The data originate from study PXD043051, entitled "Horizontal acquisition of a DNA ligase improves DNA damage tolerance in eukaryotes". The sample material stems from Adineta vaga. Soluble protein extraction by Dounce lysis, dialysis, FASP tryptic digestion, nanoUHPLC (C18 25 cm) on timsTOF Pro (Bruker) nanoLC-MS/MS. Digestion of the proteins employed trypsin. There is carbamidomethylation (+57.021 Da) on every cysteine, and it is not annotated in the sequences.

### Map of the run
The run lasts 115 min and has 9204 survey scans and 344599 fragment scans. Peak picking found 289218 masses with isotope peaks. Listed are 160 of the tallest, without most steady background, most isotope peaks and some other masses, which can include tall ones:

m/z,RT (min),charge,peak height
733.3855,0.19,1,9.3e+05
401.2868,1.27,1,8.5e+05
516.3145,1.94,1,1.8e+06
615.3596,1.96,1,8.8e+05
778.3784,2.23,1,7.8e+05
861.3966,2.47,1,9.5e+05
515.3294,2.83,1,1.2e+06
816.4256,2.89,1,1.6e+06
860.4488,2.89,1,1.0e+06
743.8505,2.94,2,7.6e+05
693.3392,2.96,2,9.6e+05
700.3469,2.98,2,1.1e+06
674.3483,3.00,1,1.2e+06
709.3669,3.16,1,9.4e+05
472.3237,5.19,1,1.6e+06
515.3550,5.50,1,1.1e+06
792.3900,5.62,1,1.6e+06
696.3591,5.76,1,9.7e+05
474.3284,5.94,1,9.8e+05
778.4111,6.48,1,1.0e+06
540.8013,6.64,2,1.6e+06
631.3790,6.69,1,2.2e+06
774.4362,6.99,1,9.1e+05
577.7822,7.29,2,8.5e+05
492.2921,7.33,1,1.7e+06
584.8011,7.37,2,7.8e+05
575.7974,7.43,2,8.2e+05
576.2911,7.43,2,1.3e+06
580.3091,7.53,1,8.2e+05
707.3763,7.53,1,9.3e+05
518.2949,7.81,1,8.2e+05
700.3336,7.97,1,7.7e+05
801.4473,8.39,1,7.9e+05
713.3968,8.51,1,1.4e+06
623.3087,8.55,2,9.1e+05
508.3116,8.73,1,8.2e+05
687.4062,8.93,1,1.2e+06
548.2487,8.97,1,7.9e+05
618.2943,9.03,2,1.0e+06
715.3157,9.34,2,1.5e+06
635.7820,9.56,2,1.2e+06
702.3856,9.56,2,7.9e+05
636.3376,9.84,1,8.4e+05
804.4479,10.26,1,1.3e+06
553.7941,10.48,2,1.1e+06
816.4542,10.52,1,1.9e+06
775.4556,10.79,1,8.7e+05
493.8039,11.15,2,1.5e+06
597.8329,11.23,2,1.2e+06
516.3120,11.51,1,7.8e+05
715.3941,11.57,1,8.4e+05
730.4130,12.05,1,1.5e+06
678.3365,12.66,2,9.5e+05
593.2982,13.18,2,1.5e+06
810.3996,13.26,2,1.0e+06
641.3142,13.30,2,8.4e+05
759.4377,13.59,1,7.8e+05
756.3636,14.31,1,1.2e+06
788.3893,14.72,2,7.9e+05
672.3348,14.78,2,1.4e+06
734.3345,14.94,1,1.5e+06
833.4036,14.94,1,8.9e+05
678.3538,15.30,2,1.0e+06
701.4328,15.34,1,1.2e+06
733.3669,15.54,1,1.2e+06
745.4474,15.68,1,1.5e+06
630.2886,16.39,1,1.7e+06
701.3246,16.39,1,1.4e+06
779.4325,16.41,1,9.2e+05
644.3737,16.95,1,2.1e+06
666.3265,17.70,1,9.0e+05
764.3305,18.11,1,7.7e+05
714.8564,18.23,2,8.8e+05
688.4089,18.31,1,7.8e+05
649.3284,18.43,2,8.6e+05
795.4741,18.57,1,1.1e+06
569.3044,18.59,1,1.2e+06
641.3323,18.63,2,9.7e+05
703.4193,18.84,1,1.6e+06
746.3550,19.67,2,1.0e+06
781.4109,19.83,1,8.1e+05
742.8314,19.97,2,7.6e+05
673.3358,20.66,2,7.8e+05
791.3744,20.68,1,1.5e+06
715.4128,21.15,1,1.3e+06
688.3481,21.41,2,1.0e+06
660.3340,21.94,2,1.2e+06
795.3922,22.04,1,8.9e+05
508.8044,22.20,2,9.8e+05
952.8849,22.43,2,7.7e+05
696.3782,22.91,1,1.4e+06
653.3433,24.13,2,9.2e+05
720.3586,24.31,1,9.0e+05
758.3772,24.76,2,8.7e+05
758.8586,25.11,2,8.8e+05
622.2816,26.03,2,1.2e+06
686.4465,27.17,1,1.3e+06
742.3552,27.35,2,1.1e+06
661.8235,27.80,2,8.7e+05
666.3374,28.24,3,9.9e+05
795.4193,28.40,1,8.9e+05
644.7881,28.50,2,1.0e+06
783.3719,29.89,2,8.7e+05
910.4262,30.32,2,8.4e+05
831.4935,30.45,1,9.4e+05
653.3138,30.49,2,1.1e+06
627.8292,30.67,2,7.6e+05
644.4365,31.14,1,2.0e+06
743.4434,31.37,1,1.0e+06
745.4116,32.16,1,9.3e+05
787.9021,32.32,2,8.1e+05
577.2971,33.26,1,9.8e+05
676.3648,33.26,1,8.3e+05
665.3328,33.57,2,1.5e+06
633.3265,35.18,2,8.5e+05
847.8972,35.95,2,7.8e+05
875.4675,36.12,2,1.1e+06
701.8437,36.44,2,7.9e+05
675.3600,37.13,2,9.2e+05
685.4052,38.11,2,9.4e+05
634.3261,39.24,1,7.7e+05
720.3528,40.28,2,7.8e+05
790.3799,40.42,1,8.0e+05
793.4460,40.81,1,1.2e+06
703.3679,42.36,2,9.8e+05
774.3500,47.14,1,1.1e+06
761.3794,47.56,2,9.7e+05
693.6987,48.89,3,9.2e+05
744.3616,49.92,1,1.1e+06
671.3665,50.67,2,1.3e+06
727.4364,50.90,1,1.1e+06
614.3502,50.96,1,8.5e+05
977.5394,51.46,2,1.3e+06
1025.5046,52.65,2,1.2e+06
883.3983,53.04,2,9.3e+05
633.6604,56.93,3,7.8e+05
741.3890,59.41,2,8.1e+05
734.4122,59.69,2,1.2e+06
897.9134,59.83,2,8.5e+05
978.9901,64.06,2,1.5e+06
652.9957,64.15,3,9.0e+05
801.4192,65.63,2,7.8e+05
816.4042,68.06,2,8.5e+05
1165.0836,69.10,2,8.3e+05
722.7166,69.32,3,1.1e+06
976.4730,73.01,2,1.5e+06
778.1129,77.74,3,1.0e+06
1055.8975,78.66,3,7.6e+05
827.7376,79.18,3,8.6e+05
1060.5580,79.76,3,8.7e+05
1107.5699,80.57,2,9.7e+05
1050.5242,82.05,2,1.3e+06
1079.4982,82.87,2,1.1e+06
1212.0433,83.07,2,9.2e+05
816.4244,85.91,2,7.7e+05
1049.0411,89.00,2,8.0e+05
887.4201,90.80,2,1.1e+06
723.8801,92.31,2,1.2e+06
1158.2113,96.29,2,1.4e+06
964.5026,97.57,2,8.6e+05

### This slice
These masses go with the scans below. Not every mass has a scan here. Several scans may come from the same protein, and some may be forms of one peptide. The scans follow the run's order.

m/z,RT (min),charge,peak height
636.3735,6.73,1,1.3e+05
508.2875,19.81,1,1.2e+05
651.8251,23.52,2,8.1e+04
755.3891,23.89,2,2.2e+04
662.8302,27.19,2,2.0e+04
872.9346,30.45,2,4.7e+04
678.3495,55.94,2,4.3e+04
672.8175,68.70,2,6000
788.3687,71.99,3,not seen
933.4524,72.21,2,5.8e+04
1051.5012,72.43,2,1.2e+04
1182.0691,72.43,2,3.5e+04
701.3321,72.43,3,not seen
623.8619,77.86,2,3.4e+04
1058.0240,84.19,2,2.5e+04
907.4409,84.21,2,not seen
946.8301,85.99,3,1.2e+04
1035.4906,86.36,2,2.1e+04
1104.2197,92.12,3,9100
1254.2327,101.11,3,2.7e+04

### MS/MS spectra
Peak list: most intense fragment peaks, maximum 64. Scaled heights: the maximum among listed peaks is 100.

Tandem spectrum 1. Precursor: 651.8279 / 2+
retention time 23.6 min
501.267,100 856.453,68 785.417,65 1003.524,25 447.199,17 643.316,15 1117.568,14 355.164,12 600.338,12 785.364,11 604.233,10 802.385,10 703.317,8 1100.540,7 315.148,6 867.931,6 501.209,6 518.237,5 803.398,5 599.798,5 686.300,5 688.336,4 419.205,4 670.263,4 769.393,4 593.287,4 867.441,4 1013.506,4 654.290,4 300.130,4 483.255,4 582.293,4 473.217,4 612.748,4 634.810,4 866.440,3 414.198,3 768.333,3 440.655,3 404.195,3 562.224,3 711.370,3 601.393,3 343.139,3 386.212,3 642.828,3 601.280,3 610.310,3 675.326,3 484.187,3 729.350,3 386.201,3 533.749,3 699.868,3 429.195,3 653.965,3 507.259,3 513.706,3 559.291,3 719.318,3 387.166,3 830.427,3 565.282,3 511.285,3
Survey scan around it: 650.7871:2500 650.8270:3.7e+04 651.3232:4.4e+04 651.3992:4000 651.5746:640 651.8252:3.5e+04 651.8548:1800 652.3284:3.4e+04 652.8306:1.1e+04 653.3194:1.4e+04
Annotated peaks: -
Sequence: unassigned

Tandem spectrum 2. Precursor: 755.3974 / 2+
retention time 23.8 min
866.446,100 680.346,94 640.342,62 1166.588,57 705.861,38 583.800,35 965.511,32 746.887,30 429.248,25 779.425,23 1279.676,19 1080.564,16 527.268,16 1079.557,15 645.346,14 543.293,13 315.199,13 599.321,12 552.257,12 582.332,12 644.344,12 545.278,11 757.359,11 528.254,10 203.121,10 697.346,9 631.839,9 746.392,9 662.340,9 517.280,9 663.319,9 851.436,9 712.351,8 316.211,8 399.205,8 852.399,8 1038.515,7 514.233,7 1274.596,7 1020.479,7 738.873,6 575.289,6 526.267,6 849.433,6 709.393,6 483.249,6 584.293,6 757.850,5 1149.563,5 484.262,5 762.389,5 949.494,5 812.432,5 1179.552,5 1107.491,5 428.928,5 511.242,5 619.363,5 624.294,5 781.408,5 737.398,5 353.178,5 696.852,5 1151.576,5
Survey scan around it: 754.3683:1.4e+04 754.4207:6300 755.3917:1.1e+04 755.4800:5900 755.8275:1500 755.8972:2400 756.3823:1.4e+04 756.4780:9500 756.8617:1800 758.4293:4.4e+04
Annotated peaks:
315.199 y3
429.248 y4
543.293 y5
680.346 y6
779.425 y7
866.446 y8
965.511 y9
1079.557 y10
1166.588 y11
583.800 y11²⁺
1279.676 y12
640.342 y12²⁺
705.861 y13²⁺
545.278 b5
644.344 b6
484.262 b9²⁺
526.267 y5-NH3
663.319 y6-NH3
762.389 y7-NH3
849.433 y8-NH3
1149.563 y11-NH3
575.289 y11-NH3²⁺
631.839 y12-NH3²⁺
696.852 y13-H2O²⁺
697.346 y13-NH3²⁺
527.268 b5-H2O
528.254 b5-NH3
812.432 b8-H2O
949.494 b9-H2O
203.121 a2
316.211 a3
517.280 a5
746.392 precursor-H2O²⁺
746.887 precursor-NH3²⁺
1080.564 y10+i
Sequence: VMISNVSVHNNPAK (confidence 99%)
Protein: a variant or close relative of Anti-silencing function protein 1 (EDS130_LOCUS25389, A0A815UXT0, Adineta ricciae)

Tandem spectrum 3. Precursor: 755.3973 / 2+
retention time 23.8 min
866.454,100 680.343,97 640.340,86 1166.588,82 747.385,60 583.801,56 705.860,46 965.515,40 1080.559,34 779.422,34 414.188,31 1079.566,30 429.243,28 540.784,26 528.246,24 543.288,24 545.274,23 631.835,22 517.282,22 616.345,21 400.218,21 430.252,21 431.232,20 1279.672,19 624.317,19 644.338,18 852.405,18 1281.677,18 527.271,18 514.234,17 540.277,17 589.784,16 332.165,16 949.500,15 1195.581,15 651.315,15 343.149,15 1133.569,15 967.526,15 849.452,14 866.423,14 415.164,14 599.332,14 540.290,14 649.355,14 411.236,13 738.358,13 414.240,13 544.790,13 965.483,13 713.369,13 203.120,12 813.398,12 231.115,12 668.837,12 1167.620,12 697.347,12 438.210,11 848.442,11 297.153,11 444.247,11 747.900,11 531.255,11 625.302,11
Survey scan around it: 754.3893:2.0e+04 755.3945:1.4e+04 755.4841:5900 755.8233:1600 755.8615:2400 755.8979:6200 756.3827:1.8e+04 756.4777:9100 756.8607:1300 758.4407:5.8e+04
The same precursor as scan 2 and at about the same time. Recurring here: that scan's y8, y9, y10, y11, y11²⁺, y12, y12²⁺ and y13²⁺.
Annotated peaks:
429.243 y4
543.288 y5
680.343 y6
779.422 y7
866.454 y8
965.515 y9
1079.566 y10
540.277 y10²⁺
1166.588 y11
583.801 y11²⁺
1279.672 y12
640.340 y12²⁺
705.860 y13²⁺
231.115 b2
431.232 b4
545.274 b5
644.338 b6
1195.581 b11
411.236 y4-H2O
848.442 y8-H2O
631.835 y12-NH3²⁺
697.347 y13-NH3²⁺
527.271 b5-H2O
528.246 b5-NH3
713.369 b7-H2O
949.500 b9-H2O
589.784 b11-NH3²⁺
203.120 a2
517.282 a5
616.345 a6
332.165 int(MIS)
400.218 int(NVSV)
438.210 int(SVHN)
Sequence: VMISNVSVHNNPAK (confidence 99%)
Protein: a variant or close relative of Anti-silencing function protein 1 (EDS130_LOCUS25389, A0A815UXT0, Adineta ricciae)

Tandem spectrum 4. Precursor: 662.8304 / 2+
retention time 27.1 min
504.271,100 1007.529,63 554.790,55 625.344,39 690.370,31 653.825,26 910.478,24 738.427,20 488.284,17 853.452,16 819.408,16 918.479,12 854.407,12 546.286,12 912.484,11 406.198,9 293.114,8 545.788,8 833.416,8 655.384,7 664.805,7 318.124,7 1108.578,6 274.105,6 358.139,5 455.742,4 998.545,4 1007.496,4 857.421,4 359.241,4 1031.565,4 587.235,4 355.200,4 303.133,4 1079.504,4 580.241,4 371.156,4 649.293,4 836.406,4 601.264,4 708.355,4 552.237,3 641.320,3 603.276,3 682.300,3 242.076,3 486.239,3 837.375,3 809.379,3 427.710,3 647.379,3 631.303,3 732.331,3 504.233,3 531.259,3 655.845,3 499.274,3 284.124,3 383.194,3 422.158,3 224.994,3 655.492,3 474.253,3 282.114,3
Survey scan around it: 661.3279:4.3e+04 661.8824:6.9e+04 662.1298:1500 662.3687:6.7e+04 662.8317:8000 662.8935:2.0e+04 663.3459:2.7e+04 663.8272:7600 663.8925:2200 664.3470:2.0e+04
Annotated peaks:
359.241 y3
488.284 y4
625.344 y5
738.427 y6
853.452 y7
910.478 y8
455.742 y8²⁺
1007.529 y9
504.271 y9²⁺
1108.578 y10
554.790 y10²⁺
587.235 b6
837.375 b8
1079.504 b10
545.788 y10-H2O²⁺
682.300 b7-H2O
809.379 a8
653.825 precursor-H2O²⁺
371.156 int(TPGD)
383.194 int(PGDI)
649.293 int(PGDIHE)
Sequence: SETPGDIHELAR (confidence 99%)
Protein: Succinate dehydrogenase assembly factor 2, mitochondrial (EDS130_LOCUS11669, A0A814C241, Adineta ricciae)

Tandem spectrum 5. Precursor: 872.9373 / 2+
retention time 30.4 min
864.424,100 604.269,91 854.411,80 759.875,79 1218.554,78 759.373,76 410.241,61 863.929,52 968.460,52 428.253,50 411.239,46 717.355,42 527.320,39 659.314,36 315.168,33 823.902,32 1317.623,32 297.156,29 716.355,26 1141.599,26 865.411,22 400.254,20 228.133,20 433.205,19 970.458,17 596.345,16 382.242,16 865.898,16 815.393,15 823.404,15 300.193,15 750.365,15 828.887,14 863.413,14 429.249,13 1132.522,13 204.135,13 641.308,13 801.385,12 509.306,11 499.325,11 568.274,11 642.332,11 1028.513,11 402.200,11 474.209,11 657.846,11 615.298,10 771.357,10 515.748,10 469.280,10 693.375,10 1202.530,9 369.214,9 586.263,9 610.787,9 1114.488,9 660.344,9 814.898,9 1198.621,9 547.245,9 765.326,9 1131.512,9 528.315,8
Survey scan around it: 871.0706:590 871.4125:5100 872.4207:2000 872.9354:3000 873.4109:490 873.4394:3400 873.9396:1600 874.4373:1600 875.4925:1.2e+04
Annotated peaks:
204.135 y2
433.205 y4
547.245 y5
604.269 y6
717.355 y7
854.411 y8
968.460 y9
1131.512 y10
1218.554 y11
1317.623 y12
659.314 y12²⁺
428.253 b4
527.320 b5
1028.513 b9
1141.599 b10
1198.621 b11
586.263 y6-H2O
1114.488 y10-NH3
410.241 b4-H2O
509.306 b5-H2O
596.345 b6-H2O
400.254 a4
499.325 a5
863.929 precursor-H2O²⁺
864.424 precursor-NH3²⁺
297.156 int(QSV-H2O)
315.168 int(QSV)
Sequence: LQSVVSYNHLGNNDGK (confidence 75%)

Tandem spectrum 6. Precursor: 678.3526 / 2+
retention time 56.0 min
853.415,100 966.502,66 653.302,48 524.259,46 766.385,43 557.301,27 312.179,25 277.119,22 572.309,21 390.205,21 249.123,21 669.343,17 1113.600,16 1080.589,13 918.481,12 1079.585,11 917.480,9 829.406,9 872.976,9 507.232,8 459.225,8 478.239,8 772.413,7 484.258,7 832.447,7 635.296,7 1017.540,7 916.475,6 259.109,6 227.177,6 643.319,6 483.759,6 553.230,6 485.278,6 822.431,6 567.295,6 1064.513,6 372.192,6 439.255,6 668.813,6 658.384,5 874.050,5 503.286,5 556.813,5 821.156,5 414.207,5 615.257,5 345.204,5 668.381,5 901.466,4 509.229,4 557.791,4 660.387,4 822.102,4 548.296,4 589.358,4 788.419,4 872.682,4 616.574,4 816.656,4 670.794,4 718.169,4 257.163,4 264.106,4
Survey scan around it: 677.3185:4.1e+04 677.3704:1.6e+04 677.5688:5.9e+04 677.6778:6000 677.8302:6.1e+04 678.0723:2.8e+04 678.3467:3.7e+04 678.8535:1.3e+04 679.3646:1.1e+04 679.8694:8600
Annotated peaks: -
Sequence: no confident match

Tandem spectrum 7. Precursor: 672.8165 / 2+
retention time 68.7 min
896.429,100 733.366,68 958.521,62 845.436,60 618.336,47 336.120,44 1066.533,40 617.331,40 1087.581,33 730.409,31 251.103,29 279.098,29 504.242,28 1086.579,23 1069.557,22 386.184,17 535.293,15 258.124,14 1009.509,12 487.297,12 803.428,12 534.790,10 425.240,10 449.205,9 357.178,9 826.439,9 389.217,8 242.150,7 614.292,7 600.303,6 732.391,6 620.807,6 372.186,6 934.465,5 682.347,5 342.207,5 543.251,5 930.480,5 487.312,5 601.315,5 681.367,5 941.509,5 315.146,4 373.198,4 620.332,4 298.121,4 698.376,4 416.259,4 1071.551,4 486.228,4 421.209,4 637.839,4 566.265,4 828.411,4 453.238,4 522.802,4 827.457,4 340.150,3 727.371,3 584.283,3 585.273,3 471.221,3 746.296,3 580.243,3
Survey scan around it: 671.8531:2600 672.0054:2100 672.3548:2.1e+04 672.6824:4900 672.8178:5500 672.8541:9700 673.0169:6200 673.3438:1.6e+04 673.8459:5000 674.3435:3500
Annotated peaks:
416.259 y3
487.297 y4
618.336 y5
733.366 y6
896.429 y7
1009.509 y8
1066.533 y9
279.098 b2
336.120 b3
449.205 b4
601.315 y5-NH3
251.103 a2
421.209 a4
242.150 int(QL)
Sequence: DYGLYDMAQLR (confidence 99%)
Protein: tRNA N(3)-methylcytidine methyltransferase (BJG266_LOCUS11869, A0A815FZL3, Adineta steineri)

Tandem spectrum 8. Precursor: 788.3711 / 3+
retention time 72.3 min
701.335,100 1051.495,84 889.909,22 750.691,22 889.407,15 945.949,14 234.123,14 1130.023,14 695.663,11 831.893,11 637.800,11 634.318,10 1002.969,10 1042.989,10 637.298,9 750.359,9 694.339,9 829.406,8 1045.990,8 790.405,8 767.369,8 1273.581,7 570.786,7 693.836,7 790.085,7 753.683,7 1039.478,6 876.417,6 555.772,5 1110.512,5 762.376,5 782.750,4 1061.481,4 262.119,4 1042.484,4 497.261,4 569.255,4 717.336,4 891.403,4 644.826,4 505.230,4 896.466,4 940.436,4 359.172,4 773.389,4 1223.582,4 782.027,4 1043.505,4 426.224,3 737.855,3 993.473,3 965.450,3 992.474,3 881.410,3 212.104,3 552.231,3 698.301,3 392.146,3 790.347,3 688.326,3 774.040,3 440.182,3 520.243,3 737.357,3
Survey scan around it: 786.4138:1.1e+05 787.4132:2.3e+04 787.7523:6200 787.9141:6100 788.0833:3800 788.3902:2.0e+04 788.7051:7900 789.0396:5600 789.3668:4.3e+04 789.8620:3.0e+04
Annotated peaks:
426.224 y3
497.261 y4
762.376 y6
876.417 y7
1039.478 y8
520.243 y8²⁺
1110.512 y9
555.772 y9²⁺
1273.581 y10
637.298 y10²⁺
693.836 y11²⁺
767.369 y12²⁺
831.893 y13²⁺
889.407 y14²⁺
945.949 y15²⁺
1002.969 y16²⁺
1051.495 y17²⁺
750.359 y18³⁺
262.119 b2
359.172 b3
701.335 b6
1042.484 y17-H2O²⁺
1042.989 y17-NH3²⁺
234.123 a2
212.104 int(PN)
392.146 int(DEF)
505.230 int(LDEF)
569.255 int(PNLDE)
637.800 y10²⁺+i
694.339 y11²⁺+i
750.691 y18³⁺+i
889.909 y14²⁺+i
Sequence: NFPNLDEFIYAYNHQANHR (confidence 98%)
Protein: Peptidase M14 domain-containing protein (IZO911_LOCUS39072, A0A815KH05, Adineta steineri)

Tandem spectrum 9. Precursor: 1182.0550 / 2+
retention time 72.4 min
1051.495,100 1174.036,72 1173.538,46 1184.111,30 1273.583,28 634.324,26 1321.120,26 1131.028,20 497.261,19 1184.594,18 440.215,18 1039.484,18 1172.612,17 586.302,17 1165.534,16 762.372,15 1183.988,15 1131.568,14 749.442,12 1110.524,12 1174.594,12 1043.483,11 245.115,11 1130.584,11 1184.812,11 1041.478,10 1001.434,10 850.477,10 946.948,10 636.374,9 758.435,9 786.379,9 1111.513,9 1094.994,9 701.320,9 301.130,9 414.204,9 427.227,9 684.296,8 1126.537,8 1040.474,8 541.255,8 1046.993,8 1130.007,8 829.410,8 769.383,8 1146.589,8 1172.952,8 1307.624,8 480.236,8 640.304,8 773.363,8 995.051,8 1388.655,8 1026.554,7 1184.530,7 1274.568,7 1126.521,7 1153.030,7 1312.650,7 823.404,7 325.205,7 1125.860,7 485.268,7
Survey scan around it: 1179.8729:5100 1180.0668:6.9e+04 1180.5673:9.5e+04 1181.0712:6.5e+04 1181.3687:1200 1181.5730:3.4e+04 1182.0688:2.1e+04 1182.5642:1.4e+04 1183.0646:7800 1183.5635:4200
The same neutral mass as scan 8, in a different charge state and at about the same time. The peaks in common include that scan's b6, y4, y6, y8, y9, y10 and y17²⁺.
Annotated peaks:
497.261 y4
762.372 y6
1039.484 y8
1110.524 y9
1273.583 y10
1051.495 y17²⁺
586.302 b5
701.320 b6
1094.994 b18²⁺
480.236 y4-NH3
684.296 b6-NH3
1173.538 precursor-NH3²⁺
440.215 int(PNLD)
1174.036 precursor-NH3²⁺+i
Sequence: NFPNLDEFIYAYNHQANHR (confidence 99%)
Protein: Peptidase M14 domain-containing protein (IZO911_LOCUS39072, A0A815KH05, Adineta steineri)

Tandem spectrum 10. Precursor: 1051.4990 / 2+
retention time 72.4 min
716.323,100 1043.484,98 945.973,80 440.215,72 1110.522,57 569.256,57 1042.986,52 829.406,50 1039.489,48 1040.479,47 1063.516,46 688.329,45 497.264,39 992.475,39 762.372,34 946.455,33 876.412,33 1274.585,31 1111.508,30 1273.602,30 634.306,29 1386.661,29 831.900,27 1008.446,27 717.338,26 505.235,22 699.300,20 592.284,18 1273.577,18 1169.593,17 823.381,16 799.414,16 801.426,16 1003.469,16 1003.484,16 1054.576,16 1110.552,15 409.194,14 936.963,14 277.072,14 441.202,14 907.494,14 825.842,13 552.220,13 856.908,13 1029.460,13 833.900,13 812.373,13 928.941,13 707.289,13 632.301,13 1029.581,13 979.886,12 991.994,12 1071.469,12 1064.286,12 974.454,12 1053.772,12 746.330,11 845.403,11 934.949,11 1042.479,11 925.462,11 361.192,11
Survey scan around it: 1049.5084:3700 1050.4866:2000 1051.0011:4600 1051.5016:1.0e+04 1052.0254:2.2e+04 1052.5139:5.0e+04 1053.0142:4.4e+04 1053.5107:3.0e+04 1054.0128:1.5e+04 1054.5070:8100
Against scan 8, the neutral mass is about 261.11 Da lighter. Recurring here: scan 8's y4, y6, y7, y8, y9, y10 and y13²⁺. Shifted by that mass: that scan's b6 to 440.215 (b4 here).
Annotated peaks:
497.264 y4
762.372 y6
876.412 y7
1039.489 y8
1110.522 y9
1273.577 y10
1386.661 y11
831.900 y13²⁺
440.215 b4
569.256 b5
716.323 b6
829.406 b7
992.475 b8
1063.516 b9
409.194 y3-NH3
823.381 y13-NH3²⁺
552.220 b5-NH3
699.300 b6-NH3
812.373 b7-NH3
974.454 b8-H2O
688.329 a6
1042.479 precursor-H2O²⁺
1042.986 precursor-NH3²⁺
1043.484 precursor-NH3²⁺+i
Sequence: PNLDEFIYAYNHQANHR (confidence 99%)
Protein: Peptidase M14 domain-containing protein (IZO911_LOCUS39072, A0A815KH05, Adineta steineri)

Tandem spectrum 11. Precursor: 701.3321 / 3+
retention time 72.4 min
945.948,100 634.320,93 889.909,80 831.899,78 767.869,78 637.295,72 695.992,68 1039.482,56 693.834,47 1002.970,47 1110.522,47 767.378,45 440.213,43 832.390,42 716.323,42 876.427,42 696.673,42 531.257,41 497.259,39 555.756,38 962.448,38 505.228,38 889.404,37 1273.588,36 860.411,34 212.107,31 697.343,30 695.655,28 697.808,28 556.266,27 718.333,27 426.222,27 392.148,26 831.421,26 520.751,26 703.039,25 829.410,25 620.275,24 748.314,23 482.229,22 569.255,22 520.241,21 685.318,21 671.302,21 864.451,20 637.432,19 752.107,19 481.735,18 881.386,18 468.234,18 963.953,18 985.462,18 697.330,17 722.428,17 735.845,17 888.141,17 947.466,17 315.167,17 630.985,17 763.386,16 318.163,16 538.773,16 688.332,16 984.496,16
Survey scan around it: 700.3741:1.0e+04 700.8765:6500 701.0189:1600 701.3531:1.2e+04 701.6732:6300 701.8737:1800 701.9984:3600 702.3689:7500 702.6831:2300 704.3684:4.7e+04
The same neutral mass as scan 10, at another charge and at about the same time. The peaks in common include scan 10's b6, b7, y4, y7, y8, y9, y10 and y13²⁺.
Annotated peaks:
426.222 y3
497.259 y4
876.427 y7
1039.482 y8
520.241 y8²⁺
1110.522 y9
555.756 y9²⁺
1273.588 y10
637.295 y10²⁺
693.834 y11²⁺
767.378 y12²⁺
831.899 y13²⁺
889.404 y14²⁺
945.948 y15²⁺
1002.970 y16²⁺
212.107 b2
440.213 b4
569.255 b5
716.323 b6
829.410 b7
685.318 y11-NH3²⁺
688.332 a6
695.655 precursor-NH3³⁺
392.148 int(DEF)
505.228 int(LDEF)
695.992 precursor-NH3³⁺+i
Sequence: PNLDEFIYAYNHQANHR (confidence 98%)
Protein: Peptidase M14 domain-containing protein (IZO911_LOCUS39072, A0A815KH05, Adineta steineri)

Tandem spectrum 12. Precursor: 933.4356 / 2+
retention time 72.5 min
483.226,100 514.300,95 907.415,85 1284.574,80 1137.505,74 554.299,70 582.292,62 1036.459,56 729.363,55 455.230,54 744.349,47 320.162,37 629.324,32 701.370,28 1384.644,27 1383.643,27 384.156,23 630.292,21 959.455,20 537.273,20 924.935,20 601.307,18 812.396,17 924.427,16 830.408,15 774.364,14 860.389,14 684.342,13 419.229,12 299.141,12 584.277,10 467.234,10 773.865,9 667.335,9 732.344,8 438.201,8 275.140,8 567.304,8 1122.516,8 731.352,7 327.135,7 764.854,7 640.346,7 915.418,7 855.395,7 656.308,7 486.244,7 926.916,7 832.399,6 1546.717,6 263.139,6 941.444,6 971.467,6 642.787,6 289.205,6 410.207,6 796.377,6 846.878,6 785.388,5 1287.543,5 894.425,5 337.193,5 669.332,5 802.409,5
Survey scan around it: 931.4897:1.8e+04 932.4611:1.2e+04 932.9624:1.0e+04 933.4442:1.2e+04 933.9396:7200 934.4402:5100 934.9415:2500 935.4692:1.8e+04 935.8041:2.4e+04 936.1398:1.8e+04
Annotated peaks:
514.300 y4
629.324 y5
744.349 y6
907.415 y7
1036.459 y8
1137.505 y9
1284.574 y10
642.787 y10²⁺
1383.643 y11
1546.717 y12
773.865 y12²⁺
855.395 y13²⁺
320.162 b3
483.226 b4
582.292 b5
729.363 b6
830.408 b7
959.455 b8
1122.516 b9
764.854 y12-H2O²⁺
846.878 y13-NH3²⁺
812.396 b7-H2O
941.444 b8-H2O
455.230 a4
554.299 a5
701.370 a6
802.409 a7
924.427 precursor-H2O²⁺
263.139 int(YV)
299.141 int(YY-CO)
327.135 int(YY)
384.156 int(GYY)
410.207 int(YVF)
774.364 y12²⁺+i
924.935 precursor-H2O²⁺+i
1384.644 y11+i
Sequence: VGYYVFTEYDDPELR (confidence 99%)
Protein: Anti-silencing function protein 1 (EDS130_LOCUS25389, A0A815UXT0, Adineta ricciae)

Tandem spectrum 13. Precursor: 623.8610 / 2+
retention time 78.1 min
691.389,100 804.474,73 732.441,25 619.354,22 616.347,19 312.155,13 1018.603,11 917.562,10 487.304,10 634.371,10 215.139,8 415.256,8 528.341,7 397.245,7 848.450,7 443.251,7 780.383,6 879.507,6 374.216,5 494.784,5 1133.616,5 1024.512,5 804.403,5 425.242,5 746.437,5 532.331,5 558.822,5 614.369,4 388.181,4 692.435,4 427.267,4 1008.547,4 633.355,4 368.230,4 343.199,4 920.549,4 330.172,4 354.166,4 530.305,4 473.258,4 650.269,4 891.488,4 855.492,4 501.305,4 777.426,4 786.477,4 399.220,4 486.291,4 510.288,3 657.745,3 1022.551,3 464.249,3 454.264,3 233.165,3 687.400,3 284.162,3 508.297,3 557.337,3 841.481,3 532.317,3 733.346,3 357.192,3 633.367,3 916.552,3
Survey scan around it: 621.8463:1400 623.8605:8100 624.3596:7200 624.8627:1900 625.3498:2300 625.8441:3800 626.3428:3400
Annotated peaks:
374.216 y3
487.304 y4
634.371 y5
691.389 y6
804.474 y7
917.562 y8
1018.603 y9
330.172 b3
443.251 b4
357.192 y3-NH3
312.155 b3-H2O
425.242 b4-H2O
855.492 b8-H2O
415.256 a4
215.139 int(TL)
Sequence: IDTLIGFLAQR (confidence 99%)
Protein: Mixed lineage kinase domain-containing protein (EDS130_LOCUS21098, A0A814QLD4, Adineta ricciae)

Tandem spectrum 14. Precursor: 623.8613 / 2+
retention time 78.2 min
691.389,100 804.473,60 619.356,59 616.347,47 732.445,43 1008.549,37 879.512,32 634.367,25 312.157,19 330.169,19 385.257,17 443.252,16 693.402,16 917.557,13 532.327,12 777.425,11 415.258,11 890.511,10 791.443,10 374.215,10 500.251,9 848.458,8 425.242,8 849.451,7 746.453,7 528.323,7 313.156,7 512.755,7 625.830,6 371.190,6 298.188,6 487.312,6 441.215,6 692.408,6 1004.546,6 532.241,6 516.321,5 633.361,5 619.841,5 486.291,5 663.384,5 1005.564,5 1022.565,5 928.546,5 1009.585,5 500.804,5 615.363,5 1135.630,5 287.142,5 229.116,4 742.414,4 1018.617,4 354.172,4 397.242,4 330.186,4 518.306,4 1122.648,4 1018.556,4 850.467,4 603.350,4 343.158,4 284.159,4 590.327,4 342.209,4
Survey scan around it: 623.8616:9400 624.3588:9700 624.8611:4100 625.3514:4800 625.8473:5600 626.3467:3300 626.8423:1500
The same precursor as scan 13 and at about the same time. Shared peaks include that scan's b3, b4, y3, y5, y6, y7 and y8.
Annotated peaks:
374.215 y3
634.367 y5
691.389 y6
804.473 y7
917.557 y8
229.116 b2
330.169 b3
443.252 b4
500.804 y9-H2O²⁺
312.157 b3-H2O
425.242 b4-H2O
742.414 b7-H2O
415.258 a4
Sequence: IDTLIGFLAQR (confidence 99%)
Protein: Mixed lineage kinase domain-containing protein (EDS130_LOCUS21098, A0A814QLD4, Adineta ricciae)

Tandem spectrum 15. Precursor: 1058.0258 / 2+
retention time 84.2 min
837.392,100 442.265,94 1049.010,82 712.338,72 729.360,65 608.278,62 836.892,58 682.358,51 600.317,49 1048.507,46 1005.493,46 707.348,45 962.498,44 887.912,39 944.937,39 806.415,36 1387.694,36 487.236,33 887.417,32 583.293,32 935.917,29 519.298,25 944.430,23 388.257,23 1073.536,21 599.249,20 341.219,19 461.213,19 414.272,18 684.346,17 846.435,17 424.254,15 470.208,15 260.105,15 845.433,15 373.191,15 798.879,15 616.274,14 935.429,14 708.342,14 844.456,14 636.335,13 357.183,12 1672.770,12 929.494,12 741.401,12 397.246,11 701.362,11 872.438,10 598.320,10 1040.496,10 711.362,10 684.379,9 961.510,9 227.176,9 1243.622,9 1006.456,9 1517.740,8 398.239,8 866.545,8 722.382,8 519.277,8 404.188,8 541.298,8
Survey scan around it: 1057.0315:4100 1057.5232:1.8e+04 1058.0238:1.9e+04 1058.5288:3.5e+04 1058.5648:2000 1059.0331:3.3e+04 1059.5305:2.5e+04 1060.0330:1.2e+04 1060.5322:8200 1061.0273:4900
Annotated peaks:
388.257 y4
519.298 y5
682.358 y6
845.433 y7
1073.536 y9
1672.770 y14
836.892 y14²⁺
887.417 y15²⁺
944.430 y16²⁺
227.176 b2
341.219 b3
442.265 b4
935.429 y16-H2O²⁺
935.917 y16-NH3²⁺
424.254 b4-H2O
722.382 b7-H2O
414.272 a4
1048.507 precursor-H2O²⁺
1049.010 precursor-NH3²⁺
373.191 int(MAIG)
837.392 y14²⁺+i
846.435 y7+i
887.912 y15²⁺+i
944.937 y16²⁺+i
Sequence: LINTPSNDWDLYYMAIGK at M+1 (confidence 90%)
Protein: Succinate dehydrogenase assembly factor 2, mitochondrial (EDS130_LOCUS11669, A0A814C241, Adineta ricciae)

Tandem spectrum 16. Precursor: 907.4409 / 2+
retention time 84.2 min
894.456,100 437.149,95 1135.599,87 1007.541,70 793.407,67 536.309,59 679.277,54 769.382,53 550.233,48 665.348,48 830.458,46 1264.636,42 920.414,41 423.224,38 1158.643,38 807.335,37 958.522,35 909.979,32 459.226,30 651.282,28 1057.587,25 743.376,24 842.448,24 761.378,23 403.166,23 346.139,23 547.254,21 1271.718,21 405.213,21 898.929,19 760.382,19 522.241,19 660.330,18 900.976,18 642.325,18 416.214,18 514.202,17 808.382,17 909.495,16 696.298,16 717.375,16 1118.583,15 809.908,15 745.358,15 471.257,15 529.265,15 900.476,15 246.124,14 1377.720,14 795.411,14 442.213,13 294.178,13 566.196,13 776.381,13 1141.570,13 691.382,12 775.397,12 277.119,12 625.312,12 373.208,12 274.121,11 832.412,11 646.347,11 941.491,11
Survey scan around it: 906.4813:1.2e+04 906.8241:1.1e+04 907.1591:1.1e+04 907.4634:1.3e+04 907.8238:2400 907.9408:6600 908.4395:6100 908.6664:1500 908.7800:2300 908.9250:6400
Annotated peaks:
294.178 y2
423.224 y3
536.309 y4
665.348 y5
793.407 y6
894.456 y7
1007.541 y8
1135.599 y9
1264.636 y10
1377.720 y11
769.382 y12²⁺
277.119 b2
437.149 b3
550.233 b4
679.277 b5
807.335 b6
920.414 b7
405.213 y3-H2O
775.397 y6-H2O
776.381 y6-NH3
1118.583 y9-NH3
760.382 y12-H2O²⁺
522.241 a4
651.282 a5
898.929 precursor-NH3²⁺
274.121 int(CL)
403.166 int(ECL)
471.257 int(QLTQ)
Sequence: FECLEQLTQELEFK (confidence 99%)
Protein: Anti-silencing function protein 1 (EDS130_LOCUS25389, A0A815UXT0, Adineta ricciae)

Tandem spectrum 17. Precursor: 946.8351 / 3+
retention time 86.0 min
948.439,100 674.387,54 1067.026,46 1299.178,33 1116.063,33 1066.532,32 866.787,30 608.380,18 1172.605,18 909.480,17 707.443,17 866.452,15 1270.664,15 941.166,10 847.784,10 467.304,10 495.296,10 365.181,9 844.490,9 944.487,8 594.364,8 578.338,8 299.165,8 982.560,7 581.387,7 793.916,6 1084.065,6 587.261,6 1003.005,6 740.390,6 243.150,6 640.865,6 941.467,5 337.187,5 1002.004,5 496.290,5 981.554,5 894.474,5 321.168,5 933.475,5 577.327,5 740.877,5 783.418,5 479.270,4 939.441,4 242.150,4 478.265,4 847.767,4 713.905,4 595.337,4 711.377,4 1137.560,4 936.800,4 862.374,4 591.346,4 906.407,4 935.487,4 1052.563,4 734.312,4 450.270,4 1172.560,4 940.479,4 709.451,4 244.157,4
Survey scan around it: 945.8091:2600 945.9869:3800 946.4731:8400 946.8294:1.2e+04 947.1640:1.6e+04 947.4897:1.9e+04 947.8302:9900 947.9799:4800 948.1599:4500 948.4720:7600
Annotated peaks:
577.327 y5
674.387 y6
844.490 y8
981.554 y9
713.905 y13²⁺
793.916 y14²⁺
944.487 y17²⁺
1002.004 y18²⁺
1066.532 y19²⁺
594.364 b6
707.443 b7
1052.563 b10
935.487 y17-H2O²⁺
365.181 b4-NH3
941.166 precursor-NH3³⁺
1067.026 y19²⁺+i
Sequence: INGPVLIEDTSLCFNALHGLPGPYIK (confidence 80%); else INGPLVIEDTSLCFNALHGLPGPYIK (confidence 10%)
Protein: Inosine triphosphate pyrophosphatase (EDS130_LOCUS23288, A0A816E7G0, Adineta ricciae), if the peptide is right

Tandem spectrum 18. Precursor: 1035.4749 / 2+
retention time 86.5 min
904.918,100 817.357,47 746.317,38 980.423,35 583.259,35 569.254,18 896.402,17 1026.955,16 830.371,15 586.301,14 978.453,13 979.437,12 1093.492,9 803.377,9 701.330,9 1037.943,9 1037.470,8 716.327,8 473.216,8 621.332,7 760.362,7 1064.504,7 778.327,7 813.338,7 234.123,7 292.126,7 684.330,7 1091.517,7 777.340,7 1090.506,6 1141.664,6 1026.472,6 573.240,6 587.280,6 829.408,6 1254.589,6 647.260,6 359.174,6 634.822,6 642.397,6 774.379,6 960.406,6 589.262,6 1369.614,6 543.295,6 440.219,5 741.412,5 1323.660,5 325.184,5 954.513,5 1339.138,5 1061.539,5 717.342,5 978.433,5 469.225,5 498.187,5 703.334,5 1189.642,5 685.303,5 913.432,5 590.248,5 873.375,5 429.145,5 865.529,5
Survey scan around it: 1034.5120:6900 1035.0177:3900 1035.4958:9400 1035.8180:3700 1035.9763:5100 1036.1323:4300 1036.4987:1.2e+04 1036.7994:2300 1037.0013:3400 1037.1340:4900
Relative to scan 8, this peptide measures about 293.16 Da lighter. Recurring here: that scan's b3 and b6. Shifted by that mass: that scan's y6 to 469.225 (y4 here), y7 to 583.259 (y5 here), y8 to 746.317 (y6 here), y9 to 817.357 (y7 here), y10 to 980.423 (y8 here).
Annotated peaks:
469.225 y4
583.259 y5
746.317 y6
817.357 y7
980.423 y8
1093.492 y9
1369.614 y11
685.303 y11²⁺
904.918 y15²⁺
978.453 y16²⁺
359.174 b3
473.216 b4
586.301 b5
701.330 b6
830.371 b7
1090.506 b9
896.402 y15-NH3²⁺
813.338 b7-NH3
960.406 b8-NH3
234.123 a2
1026.472 precursor-H2O²⁺
1026.955 precursor-NH3²⁺
569.254 int(PNLDE)
716.327 int(PNLDEF)
1091.517 b9+i
Sequence: NFPNLDEFIYAYNHQAN (confidence 99%)
Protein: Peptidase M14 domain-containing protein (IZO911_LOCUS39072, A0A815KH05, Adineta steineri)

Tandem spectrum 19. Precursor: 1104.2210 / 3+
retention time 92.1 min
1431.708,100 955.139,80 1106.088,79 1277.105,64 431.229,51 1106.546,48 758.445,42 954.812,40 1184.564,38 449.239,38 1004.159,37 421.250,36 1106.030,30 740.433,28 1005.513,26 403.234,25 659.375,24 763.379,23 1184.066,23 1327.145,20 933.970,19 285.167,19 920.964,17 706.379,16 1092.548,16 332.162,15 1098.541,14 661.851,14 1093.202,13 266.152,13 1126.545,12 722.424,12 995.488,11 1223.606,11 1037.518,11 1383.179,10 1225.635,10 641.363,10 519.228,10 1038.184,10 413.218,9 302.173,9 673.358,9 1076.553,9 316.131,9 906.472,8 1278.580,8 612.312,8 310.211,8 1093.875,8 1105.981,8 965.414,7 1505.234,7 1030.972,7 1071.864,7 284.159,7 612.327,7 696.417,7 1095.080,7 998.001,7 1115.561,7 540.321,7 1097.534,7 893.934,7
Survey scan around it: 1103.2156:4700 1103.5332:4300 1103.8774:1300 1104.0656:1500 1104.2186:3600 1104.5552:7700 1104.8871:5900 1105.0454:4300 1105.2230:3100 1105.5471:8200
Annotated peaks:
763.379 y6
1005.513 y8
1076.553 y9
1223.606 y10
612.312 y10²⁺
661.851 y11²⁺
933.970 y16²⁺
998.001 y17²⁺
1126.545 y19²⁺
1184.066 y20²⁺
1277.105 y21²⁺
1383.179 y23²⁺
1431.708 y24²⁺
1505.234 y25²⁺
1037.518 y26³⁺
302.173 b3
449.239 b4
659.375 b6
758.445 b7
284.159 b3-H2O
431.229 b4-H2O
641.363 b6-H2O
740.433 b7-H2O
1098.541 precursor-NH3³⁺
310.211 int(PIV)
1184.564 y20²⁺+i
Sequence: VTTFPIVWDEQQSTDQLVFAELTEEEKK (confidence 99%)
Protein: Anti-silencing function protein 1 (EDS130_LOCUS25389, A0A815UXT0, Adineta ricciae)

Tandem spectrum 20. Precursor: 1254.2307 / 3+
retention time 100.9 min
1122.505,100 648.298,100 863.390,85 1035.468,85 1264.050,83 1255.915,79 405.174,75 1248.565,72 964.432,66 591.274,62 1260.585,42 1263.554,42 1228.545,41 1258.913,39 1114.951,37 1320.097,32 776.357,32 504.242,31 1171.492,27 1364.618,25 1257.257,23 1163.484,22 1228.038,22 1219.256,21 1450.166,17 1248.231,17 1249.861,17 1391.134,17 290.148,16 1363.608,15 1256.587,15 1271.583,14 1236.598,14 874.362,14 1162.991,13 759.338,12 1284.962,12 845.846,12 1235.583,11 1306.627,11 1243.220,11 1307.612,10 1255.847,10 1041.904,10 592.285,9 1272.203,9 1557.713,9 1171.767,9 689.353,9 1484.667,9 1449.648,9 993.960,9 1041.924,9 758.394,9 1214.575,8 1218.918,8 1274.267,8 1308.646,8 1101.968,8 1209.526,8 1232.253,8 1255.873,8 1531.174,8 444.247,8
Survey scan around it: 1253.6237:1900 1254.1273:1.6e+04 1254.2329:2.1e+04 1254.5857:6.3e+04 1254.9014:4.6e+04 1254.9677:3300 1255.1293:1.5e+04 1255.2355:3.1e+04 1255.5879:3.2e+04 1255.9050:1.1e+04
Annotated peaks: -
Sequence: not identified

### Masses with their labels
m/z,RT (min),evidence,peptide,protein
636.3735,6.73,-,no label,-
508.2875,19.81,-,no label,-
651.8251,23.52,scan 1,no label,-
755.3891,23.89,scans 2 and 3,VMISNVSVHNNPAK,a variant or close relative of Anti-silencing function protein 1 (A0A815UXT0)
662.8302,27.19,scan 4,SETPGDIHELAR,"Succinate dehydrogenase assembly factor 2, mitochondrial (A0A814C241)"
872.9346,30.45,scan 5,LQSVVSYNHLGNNDGK (uncertain),-
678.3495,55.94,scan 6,no label,-
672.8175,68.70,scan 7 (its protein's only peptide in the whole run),DYGLYDMAQLR,tRNA N(3)-methylcytidine methyltransferase (A0A815FZL3) (rests on one peptide)
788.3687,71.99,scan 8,NFPNLDEFIYAYNHQANHR,Peptidase M14 domain-containing protein (A0A815KH05)
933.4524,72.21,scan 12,VGYYVFTEYDDPELR,Anti-silencing function protein 1 (A0A815UXT0)
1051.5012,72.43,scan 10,PNLDEFIYAYNHQANHR,Peptidase M14 domain-containing protein (A0A815KH05)
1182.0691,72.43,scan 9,NFPNLDEFIYAYNHQANHR,Peptidase M14 domain-containing protein (A0A815KH05)
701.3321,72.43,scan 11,PNLDEFIYAYNHQANHR,Peptidase M14 domain-containing protein (A0A815KH05)
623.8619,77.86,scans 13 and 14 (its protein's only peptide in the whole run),IDTLIGFLAQR,Mixed lineage kinase domain-containing protein (A0A814QLD4) (rests on one peptide)
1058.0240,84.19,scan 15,LINTPSNDWDLYYMAIGK at M+1,"Succinate dehydrogenase assembly factor 2, mitochondrial (A0A814C241)"
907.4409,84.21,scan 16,FECLEQLTQELEFK,Anti-silencing function protein 1 (A0A815UXT0)
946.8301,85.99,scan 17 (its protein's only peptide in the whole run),INGPVLIEDTSLCFNALHGLPGPYIK (uncertain),"Inosine triphosphate pyrophosphatase (A0A816E7G0), if the peptide is right (rests on one peptide)"
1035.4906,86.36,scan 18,NFPNLDEFIYAYNHQAN,Peptidase M14 domain-containing protein (A0A815KH05)
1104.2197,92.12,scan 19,VTTFPIVWDEQQSTDQLVFAELTEEEKK,Anti-silencing function protein 1 (A0A815UXT0)
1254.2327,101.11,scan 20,no label,-

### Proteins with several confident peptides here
- Scans 2, 3, 12, 16 and 19: 4 peptides of Anti-silencing function protein 1 (EDS130_LOCUS25389, A0A815UXT0, Adineta ricciae) or of its close relatives.
- Scans 4 and 15: 2 peptides of Succinate dehydrogenase assembly factor 2, mitochondrial (EDS130_LOCUS11669, A0A814C241, Adineta ricciae). These scans cover residues 73-84 and 326-343 of its 379 residues.
- Scans 8, 9, 10, 11 and 18: 3 peptides of Peptidase M14 domain-containing protein (IZO911_LOCUS39072, A0A815KH05, Adineta steineri). These scans cover residues 183-201 of its 476 residues.